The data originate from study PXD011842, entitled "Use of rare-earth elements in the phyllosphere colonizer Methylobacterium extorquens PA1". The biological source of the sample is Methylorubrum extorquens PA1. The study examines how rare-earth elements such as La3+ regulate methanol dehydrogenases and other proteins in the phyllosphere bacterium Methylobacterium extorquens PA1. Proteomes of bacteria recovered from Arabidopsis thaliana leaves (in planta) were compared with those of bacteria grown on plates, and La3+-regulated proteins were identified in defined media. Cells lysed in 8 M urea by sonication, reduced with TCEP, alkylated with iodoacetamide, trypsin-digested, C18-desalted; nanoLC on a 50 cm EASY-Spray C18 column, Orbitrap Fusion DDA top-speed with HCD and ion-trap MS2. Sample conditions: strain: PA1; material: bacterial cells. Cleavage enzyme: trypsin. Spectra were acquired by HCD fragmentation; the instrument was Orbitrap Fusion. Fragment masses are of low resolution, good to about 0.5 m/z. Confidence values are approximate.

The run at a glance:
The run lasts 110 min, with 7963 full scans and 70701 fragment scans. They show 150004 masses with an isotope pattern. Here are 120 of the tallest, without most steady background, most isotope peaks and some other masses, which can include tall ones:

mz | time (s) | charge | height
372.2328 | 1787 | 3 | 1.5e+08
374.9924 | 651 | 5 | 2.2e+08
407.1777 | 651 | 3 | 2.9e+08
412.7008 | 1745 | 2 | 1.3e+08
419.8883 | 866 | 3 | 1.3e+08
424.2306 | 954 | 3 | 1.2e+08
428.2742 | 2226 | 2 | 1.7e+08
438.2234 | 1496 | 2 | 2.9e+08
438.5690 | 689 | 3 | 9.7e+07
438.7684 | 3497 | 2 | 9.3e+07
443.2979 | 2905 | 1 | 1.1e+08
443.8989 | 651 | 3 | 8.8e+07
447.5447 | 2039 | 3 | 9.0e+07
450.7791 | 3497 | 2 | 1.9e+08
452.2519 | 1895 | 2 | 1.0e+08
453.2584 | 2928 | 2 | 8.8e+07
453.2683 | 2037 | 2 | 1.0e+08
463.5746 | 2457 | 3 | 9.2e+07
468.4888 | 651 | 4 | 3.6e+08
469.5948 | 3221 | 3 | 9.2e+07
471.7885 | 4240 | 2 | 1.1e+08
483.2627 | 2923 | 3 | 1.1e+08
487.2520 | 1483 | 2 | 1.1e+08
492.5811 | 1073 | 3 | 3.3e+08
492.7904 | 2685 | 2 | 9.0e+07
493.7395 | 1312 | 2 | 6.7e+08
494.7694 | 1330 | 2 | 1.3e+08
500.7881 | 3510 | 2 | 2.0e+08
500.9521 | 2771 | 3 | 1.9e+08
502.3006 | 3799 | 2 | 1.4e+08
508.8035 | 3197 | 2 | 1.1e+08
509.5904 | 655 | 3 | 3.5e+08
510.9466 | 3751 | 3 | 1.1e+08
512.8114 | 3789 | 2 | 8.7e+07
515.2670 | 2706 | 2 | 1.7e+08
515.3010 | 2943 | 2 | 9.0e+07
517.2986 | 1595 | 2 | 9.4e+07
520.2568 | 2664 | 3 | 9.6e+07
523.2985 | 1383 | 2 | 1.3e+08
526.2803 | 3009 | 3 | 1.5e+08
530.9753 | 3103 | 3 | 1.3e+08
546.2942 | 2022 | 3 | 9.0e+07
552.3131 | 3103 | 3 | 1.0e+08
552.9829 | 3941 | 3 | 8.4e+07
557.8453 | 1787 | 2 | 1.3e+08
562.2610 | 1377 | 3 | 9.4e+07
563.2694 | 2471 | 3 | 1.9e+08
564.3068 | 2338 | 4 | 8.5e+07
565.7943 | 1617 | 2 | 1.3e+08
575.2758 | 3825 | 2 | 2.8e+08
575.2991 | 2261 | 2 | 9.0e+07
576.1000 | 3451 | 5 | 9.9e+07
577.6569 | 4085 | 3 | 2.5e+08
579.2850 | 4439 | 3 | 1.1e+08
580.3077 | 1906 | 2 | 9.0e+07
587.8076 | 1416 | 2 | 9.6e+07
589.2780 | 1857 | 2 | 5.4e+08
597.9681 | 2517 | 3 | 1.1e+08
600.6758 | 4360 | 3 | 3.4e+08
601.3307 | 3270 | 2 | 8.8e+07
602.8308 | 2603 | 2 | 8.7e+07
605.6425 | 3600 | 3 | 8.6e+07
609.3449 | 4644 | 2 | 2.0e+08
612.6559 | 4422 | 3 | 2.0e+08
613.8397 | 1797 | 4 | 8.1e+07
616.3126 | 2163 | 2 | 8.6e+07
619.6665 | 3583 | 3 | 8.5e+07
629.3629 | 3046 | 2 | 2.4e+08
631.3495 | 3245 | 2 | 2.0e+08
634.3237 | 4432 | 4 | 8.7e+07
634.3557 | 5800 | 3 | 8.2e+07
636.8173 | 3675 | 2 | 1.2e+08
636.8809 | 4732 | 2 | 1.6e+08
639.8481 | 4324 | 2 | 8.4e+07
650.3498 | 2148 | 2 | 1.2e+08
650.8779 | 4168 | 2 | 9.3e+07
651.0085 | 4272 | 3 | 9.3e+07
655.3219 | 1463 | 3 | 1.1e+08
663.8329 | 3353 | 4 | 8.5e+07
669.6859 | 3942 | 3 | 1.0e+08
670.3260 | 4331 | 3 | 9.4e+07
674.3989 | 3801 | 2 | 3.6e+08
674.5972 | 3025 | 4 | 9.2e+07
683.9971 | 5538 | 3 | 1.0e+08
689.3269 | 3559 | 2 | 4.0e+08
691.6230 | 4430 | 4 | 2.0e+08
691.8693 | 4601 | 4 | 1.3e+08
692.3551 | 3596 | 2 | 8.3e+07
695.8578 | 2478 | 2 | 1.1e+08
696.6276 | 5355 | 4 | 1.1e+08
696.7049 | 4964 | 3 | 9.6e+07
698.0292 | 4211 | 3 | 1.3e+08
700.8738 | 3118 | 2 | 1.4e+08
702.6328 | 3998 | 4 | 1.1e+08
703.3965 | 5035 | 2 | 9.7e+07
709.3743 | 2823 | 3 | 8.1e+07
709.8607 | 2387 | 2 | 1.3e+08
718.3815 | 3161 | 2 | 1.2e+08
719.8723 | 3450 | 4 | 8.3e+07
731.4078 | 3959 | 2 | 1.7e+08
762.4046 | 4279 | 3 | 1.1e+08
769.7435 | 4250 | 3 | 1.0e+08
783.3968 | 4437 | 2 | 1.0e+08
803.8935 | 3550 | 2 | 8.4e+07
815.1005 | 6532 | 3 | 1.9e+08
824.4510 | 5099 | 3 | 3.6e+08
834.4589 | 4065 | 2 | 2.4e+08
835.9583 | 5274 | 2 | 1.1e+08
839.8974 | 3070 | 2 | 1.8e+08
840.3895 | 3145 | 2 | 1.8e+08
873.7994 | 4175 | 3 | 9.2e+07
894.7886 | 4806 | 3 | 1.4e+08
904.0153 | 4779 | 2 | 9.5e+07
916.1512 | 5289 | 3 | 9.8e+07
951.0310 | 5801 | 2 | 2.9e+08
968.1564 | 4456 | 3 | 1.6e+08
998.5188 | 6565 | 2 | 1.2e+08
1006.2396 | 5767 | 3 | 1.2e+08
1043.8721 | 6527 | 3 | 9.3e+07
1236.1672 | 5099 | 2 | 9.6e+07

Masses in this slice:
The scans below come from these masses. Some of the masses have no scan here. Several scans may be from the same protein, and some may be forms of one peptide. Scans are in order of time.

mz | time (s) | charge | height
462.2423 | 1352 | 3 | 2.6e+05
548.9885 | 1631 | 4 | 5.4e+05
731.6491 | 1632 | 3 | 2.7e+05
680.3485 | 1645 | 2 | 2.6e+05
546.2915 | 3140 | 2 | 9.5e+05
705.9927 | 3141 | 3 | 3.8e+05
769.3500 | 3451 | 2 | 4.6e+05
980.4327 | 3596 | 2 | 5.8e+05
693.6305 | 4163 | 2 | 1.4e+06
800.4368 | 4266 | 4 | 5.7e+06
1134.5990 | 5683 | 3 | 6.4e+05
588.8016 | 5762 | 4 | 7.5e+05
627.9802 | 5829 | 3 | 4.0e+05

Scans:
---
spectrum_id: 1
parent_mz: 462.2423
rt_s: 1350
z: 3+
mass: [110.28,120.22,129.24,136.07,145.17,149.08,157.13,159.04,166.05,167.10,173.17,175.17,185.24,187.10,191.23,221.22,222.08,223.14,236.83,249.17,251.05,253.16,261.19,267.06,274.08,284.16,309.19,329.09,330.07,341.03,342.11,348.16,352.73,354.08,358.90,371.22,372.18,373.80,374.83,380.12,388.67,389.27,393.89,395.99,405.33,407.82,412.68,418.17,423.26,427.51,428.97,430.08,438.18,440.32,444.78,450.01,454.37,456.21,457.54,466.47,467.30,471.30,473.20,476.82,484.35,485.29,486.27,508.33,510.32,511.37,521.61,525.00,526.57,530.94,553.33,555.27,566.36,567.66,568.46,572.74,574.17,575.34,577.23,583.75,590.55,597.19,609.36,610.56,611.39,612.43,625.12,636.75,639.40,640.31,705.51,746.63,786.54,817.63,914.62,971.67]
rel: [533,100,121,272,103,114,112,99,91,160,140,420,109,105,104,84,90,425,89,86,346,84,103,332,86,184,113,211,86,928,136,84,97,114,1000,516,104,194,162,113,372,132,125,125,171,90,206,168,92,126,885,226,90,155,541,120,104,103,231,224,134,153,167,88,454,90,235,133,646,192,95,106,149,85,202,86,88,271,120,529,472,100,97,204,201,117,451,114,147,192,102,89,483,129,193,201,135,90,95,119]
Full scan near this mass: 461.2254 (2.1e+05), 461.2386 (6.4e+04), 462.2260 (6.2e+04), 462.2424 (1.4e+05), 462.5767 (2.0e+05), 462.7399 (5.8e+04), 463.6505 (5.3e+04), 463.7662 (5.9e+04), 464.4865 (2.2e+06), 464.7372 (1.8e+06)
Potential peptides:
1) HLYGPAHVTYAR - 99%
Peaks accounted for: Y immonium 136.07; y1-18 157.13; y1 175.17; a2 223.14; b2 251.05; y6^2+ 373.80; b7^2+ 388.67; b4 471.30; y9^2+ 486.27; y4 510.32; y4 iso1 511.37; y5 609.36; y5 iso1 610.56; b6 639.40; b6 iso1 640.31; y8 914.62

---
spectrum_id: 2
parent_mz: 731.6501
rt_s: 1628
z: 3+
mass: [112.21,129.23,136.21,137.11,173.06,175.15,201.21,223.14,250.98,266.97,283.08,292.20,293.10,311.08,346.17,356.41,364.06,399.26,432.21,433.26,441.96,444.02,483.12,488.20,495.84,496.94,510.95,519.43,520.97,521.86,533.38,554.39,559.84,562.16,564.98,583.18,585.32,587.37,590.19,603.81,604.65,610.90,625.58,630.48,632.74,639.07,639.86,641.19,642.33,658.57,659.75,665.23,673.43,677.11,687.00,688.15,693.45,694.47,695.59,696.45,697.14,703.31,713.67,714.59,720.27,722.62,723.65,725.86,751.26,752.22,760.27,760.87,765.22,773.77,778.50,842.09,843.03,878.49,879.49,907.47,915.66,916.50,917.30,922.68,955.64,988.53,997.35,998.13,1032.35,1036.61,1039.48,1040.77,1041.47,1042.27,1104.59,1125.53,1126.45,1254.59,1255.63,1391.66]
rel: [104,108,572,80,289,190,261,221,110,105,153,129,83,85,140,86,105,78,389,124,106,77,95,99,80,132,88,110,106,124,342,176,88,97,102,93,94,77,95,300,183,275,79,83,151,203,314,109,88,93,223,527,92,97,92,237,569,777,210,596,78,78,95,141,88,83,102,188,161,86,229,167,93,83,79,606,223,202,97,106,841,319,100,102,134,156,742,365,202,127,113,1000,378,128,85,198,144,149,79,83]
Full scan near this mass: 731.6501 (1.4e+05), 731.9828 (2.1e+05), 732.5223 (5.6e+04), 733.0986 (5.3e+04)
Potential peptides:
1) ISYFYKHESC(cam)GQC(cam)TPC(cam)R - 99%
Peaks accounted for: Y immonium 136.21; y1 175.15; b2 201.21; y3 432.21; y3 iso1 433.26; y4 533.38; y14^3+ 610.90; b10^2+ 658.57; y15^3+ 665.23; b11^2+ 687.00; y5 693.45; y11^2+ 696.45; precursor-18^3+ 725.86; y12^2+ 760.27; y13^2+ 842.09; y7 878.49; y7 iso1 879.49; y14^2+ 915.66; y15^2+ 997.35; y16^2+ 1040.77; y9 1125.53; y9 iso1 1126.45; y10 1254.59; y10 iso1 1255.63; y11 1391.66

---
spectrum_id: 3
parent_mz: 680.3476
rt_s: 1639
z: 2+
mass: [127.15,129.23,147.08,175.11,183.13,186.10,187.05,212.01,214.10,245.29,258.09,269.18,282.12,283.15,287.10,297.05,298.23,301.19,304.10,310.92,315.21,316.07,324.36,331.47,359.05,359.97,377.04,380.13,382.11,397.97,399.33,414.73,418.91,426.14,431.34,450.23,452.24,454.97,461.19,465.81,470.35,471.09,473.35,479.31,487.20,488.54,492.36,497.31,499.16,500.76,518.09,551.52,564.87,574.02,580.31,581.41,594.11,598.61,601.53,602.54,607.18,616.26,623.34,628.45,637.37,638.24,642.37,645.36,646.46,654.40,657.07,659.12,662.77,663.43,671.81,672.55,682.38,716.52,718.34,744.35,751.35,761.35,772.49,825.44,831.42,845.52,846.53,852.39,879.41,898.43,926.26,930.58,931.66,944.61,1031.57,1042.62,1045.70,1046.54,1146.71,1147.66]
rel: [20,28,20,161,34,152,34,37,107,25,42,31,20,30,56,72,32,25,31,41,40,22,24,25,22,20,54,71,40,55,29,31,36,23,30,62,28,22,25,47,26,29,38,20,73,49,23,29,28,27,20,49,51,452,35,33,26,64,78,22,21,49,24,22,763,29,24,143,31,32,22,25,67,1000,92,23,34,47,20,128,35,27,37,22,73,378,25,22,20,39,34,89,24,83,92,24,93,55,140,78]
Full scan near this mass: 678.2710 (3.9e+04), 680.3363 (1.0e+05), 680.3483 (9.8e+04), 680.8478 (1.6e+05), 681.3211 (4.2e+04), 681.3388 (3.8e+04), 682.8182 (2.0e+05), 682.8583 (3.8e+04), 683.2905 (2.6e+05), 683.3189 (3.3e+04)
Potential peptides:
1) NVTDVDDKINAR - 99%
Peaks accounted for: y1 175.11; a2 186.10; b2 214.10; b3 315.21; y4 473.35; y10^2+ 574.02; y5 601.53; y5 iso1 602.54; y6 716.52; y7 831.42; y8 930.58; y8 iso1 931.66; y9 1045.70; y9 iso1 1046.54; y10 1146.71; y10 iso1 1147.66

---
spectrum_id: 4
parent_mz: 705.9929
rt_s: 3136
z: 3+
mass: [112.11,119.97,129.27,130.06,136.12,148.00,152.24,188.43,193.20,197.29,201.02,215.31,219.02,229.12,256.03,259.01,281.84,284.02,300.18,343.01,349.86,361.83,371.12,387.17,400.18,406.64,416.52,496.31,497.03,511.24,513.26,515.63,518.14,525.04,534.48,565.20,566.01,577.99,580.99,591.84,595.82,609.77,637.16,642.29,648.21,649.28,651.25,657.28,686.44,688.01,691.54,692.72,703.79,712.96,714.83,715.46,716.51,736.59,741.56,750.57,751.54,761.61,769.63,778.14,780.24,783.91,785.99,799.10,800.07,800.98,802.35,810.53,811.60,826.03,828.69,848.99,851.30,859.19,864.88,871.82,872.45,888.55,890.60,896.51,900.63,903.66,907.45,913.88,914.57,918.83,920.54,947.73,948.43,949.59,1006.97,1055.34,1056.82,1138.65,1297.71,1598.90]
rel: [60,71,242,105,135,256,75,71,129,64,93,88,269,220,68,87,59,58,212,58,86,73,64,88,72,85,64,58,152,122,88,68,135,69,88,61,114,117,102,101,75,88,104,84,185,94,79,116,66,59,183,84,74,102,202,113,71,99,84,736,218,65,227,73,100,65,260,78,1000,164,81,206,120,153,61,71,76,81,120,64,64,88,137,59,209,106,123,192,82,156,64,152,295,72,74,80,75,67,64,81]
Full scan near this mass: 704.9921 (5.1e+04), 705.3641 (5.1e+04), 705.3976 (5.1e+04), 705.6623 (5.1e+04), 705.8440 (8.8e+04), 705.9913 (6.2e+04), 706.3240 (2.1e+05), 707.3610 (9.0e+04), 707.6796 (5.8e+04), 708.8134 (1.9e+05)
Potential peptides:
1) RIDQYSANPHMDAVPMAAE - 99%
Peaks accounted for: Y immonium 136.12; y1 148.00; b3^2+ 193.20; y2-18 201.02; y2 219.02; b4-17 496.31; b4 513.26; y5 518.14; b15^3+ 566.01; b10^2+ 591.84; b16^3+ 609.77; b11-18^2+ or a5 648.21; b11^2+ or b18^3+ 657.28; b12^2+ 714.83; b13^2+ 750.57; b14^2+ 800.07; y15^2+ 802.35; b16^2+ 913.88; b8 948.43

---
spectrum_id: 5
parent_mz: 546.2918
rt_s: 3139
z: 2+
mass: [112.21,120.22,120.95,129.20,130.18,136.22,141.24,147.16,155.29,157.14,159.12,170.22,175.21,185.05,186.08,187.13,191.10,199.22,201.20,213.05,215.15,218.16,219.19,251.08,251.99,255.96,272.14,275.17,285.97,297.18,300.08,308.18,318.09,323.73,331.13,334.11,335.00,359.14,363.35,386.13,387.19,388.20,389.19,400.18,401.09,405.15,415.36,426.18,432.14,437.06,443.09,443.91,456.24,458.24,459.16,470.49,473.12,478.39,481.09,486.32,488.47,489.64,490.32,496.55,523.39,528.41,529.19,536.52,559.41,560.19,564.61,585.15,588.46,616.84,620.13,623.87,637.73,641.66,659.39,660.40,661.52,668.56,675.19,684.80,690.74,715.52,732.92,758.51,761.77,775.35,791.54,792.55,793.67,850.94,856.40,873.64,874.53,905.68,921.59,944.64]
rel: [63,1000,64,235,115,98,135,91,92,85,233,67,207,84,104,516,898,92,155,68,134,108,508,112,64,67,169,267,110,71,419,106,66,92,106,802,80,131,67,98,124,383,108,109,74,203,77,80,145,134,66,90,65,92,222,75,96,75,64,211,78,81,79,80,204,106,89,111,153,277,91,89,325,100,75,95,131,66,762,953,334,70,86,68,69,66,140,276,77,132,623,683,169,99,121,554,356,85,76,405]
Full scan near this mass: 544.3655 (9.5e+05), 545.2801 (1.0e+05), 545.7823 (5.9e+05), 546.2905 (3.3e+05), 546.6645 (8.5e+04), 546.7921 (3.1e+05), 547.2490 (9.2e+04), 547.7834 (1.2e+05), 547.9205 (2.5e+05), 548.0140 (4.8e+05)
Potential peptides:
1) DALTAMGVSVK - 75%
2) none of these - 25%
Peaks accounted for: y1-18 129.20; y1 147.16; a2 159.12; b2 187.13; a3 272.14; b3 300.08; y4-17 415.36; b7 660.40; b7 iso1 661.52; y8 792.55; y8 iso1 793.67; y9 905.68

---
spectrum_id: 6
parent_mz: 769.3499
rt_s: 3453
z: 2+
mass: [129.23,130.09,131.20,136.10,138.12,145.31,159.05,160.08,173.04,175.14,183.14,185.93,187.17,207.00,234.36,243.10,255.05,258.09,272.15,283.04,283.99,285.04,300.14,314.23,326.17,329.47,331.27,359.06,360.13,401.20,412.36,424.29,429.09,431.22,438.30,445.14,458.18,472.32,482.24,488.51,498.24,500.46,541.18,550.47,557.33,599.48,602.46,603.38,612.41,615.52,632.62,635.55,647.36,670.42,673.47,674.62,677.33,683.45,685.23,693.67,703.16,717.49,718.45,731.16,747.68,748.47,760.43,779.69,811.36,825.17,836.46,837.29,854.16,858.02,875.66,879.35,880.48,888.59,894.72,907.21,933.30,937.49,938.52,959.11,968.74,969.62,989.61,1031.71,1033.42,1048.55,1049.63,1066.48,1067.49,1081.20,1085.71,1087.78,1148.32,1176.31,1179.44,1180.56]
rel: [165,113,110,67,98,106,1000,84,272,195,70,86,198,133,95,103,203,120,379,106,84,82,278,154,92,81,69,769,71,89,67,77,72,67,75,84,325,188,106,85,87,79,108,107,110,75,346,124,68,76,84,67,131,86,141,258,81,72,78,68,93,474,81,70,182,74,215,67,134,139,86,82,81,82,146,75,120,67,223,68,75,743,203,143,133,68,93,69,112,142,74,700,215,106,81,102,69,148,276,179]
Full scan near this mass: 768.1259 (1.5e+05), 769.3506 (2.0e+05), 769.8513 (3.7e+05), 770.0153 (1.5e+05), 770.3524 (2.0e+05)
Potential peptides:
1) TAWLEGYDGSPADR - 99%
Peaks accounted for: Y immonium 136.10; W immonium 159.05; b2 173.04; y1 175.14; y2-18 272.15; a3 331.27; b3 359.06; b3 iso1 360.13; y4 458.18; b4 472.32; y6 602.46; y6 iso1 603.38; y12^2+ 683.45; y7 717.49; y7 iso1 718.45; precursor-18^2+ 760.43; y8 880.48; y9 937.49; y9 iso1 938.52; y10 1066.48; y10 iso1 1067.49; y11 1179.44; y11 iso1 1180.56

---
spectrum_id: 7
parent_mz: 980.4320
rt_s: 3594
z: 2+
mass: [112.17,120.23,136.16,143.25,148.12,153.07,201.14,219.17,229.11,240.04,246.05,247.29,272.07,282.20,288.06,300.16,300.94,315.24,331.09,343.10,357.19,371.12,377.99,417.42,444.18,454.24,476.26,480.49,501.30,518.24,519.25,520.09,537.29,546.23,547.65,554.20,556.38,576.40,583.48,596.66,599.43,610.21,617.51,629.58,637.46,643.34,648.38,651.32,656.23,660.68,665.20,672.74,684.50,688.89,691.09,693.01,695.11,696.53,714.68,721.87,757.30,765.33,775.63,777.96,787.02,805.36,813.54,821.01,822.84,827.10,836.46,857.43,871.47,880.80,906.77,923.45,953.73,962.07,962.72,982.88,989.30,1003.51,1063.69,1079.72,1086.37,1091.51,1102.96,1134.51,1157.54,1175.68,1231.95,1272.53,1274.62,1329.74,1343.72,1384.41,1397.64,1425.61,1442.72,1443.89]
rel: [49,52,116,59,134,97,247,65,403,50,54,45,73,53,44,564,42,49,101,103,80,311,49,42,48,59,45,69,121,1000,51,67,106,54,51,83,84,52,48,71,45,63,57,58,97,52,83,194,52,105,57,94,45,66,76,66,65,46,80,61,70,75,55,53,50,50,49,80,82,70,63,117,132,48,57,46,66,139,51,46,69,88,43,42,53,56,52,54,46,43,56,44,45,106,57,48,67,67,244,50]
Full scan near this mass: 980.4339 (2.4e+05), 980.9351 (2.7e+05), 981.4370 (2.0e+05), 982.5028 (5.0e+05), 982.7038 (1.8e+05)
Against scan 4, this peptide measures about 156.11 Da lighter. The peaks in common include that scan's y1, y2 and y5. Shifted by that mass: scan 4's b4 to 357.19 (b3 here).
Potential peptides:
1) IDQYSANPHMDAVPMAAE - 99%
Peaks accounted for: Y immonium 136.16; y1 148.12; a2 or y2-18 201.14; y2 219.17; b2 229.11; y3-18 272.07; b3 357.19; y5-17 501.30; y5 518.24; y5 iso1 519.25; y6 617.51; y16-18^2+ 857.43; b8-18 871.47; b10 1157.54; b11 1272.53; b12 1343.72; b13-17 1425.61; b13 1442.72; b13 iso1 1443.89

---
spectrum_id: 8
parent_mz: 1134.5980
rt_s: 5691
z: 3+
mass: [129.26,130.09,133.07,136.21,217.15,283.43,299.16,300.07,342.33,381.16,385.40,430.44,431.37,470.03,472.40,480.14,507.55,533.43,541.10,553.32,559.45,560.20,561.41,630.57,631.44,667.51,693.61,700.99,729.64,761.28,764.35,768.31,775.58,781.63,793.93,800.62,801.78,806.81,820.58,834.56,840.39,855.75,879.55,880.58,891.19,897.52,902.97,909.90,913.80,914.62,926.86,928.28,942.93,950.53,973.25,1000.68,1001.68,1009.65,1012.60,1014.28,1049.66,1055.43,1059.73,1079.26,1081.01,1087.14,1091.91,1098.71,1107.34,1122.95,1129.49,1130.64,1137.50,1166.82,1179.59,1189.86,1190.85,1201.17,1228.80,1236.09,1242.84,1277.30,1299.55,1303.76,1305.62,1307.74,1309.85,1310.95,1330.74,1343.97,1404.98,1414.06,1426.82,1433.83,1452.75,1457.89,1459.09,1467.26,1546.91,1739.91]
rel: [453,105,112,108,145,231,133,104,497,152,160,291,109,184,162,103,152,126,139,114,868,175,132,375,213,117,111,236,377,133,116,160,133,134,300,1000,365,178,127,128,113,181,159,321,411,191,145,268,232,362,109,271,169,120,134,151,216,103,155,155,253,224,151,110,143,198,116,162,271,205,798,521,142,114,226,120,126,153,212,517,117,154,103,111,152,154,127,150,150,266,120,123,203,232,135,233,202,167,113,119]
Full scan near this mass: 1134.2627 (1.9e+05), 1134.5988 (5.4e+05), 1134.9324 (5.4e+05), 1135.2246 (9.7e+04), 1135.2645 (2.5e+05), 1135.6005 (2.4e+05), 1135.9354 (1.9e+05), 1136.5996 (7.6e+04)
Potential peptides:
1) LKPPFPANMGLYGC(cam)PTTVNNVESIAVAGTILR isolated at M+1 - 85%
2) none of these - 15%
Peaks accounted for: Y immonium 136.21; y5 559.45; y6 630.57; y7 729.64; y8 800.62; y8 iso1 801.78; y17^2+ 879.55; y9 913.80; b17-18^2+ 914.62; y18^2+ 928.28; b18^2+ 973.25; y10 1000.68; b20^2+ 1087.14; y11 1129.49; y11 iso1 1130.64; b11 1166.82; b22^2+ 1201.17; y12 1228.80; b23-18^2+ or b23-17^2+ 1236.09; b14 1546.91

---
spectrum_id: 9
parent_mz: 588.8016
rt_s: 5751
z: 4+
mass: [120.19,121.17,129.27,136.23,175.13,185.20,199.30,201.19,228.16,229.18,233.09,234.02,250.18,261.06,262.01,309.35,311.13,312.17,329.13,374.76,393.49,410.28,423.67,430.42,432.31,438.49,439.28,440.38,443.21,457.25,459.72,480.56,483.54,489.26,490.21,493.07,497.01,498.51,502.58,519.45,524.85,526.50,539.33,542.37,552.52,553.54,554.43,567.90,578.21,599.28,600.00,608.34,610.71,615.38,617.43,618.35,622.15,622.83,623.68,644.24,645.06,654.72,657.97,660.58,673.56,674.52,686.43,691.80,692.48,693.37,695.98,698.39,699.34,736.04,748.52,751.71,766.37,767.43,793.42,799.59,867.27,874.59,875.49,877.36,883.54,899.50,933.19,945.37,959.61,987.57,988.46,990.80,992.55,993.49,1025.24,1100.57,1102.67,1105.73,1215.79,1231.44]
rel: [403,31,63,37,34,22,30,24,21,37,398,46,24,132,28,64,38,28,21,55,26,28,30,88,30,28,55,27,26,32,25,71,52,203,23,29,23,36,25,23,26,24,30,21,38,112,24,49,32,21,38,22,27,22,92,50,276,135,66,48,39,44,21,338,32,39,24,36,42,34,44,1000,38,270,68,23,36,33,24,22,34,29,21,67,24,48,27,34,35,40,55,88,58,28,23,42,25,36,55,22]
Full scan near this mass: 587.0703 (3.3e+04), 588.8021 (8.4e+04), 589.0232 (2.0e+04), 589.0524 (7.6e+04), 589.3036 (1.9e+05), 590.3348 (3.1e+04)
Potential peptides:
1) FLLDMGRDWIIDEMKGSGLR - 99%
Peaks accounted for: F immonium 120.19; y1 175.13; a2 233.09; b2 261.06; y8-18^2+ 430.42; y4 432.31; y5 or b4 489.26; y10^2+ 553.54; y6 617.43; y6 iso1 618.35; y16^3+ or b15^3+ 622.15; y17^3+ 660.58; y18^3+ 698.39; y19^3+ 736.04; y7 748.52; y8 877.36; y9 992.55; y9 iso1 993.49

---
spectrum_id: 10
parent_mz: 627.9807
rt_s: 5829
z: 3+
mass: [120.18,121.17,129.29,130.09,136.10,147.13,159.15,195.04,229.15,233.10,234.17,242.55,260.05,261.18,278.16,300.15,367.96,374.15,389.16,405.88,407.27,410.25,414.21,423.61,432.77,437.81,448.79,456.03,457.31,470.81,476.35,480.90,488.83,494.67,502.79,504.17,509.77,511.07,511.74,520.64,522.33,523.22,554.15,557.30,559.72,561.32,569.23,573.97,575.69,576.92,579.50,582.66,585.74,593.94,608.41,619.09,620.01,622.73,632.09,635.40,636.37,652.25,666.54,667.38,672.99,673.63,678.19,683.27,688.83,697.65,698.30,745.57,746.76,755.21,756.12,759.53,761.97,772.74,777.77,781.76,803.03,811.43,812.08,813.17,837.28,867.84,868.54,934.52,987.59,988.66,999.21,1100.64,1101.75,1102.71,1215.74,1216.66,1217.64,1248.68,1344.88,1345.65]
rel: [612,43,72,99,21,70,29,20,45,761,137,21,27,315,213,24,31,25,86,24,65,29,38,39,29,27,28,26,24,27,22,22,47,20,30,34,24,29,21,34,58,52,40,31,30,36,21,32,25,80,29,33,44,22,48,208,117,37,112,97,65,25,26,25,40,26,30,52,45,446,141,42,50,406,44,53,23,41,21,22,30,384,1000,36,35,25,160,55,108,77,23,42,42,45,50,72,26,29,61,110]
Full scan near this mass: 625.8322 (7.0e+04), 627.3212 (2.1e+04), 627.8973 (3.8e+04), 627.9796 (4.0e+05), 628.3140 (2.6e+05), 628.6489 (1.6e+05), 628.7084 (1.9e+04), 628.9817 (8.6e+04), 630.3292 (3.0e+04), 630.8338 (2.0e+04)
Relative to scan 9, this peptide measures about 470.26 Da lighter. The peaks in common include that scan's b2. Moved by the same mass: that scan's y6 to 147.13 (y1 here), y7 to 278.16 (y2 here), y8 to 407.27 (y3 here), y9 to 522.33 (y4 here).
Potential peptides:
1) FLLDMGRDWIIDEMK - 99%
Peaks accounted for: F immonium 120.18; y1-17 130.09; y1 147.13; W immonium 159.15; a2 233.10; b2 261.18; y2 278.16; y3-18 389.16; y3 407.27; y4 522.33; y10^2+ 632.09; y5 635.40; y11^2+ 697.65; y12^2+ 755.21; y13^2+ 811.43; b14^2+ 868.54; y7 934.52

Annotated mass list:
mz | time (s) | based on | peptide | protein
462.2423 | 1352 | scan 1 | HLYGPAHVTYAR | cysS
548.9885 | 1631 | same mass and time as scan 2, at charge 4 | ISYFYKHESC(cam)GQC(cam)TPC(cam)R | nuoF
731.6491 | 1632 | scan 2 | ISYFYKHESC(cam)GQC(cam)TPC(cam)R | nuoF
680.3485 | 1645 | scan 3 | NVTDVDDKINAR | cysS
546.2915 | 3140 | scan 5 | DALTAMGVSVK (uncertain) | cysS, if the peptide is right
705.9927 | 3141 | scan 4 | RIDQYSANPHMDAVPMAAE | nuoF
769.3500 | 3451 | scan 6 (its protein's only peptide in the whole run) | TAWLEGYDGSPADR | Ribosome modulation factor (A0AAX3WKC5) (rests on one peptide)
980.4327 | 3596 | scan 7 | IDQYSANPHMDAVPMAAE | nuoF
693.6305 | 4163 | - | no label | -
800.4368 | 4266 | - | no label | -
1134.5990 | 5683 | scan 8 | LKPPFPANMGLYGC(cam)PTTVNNVESIAVAGTILR isolated at M+1 | nuoF
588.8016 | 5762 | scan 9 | FLLDMGRDWIIDEMKGSGLR | nuoF
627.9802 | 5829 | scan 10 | FLLDMGRDWIIDEMK | nuoF

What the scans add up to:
- Scans 1 and 3: 2 peptides of Cysteine--tRNA ligase (cysS, A0AAX3WHI1, Methylorubrum extorquens). These scans cover residues 59-82 of its 462 residues. Scan 5 may belong here too.
- Scans 2, 4, 7, 8, 9 and 10: 6 peptides of NADH-quinone oxidoreductase subunit F (nuoF, A0AAX3WMA2, Methylorubrum extorquens). These scans cover residues 34-53, 191-222, 336-352 and 415-433 of its 433 residues.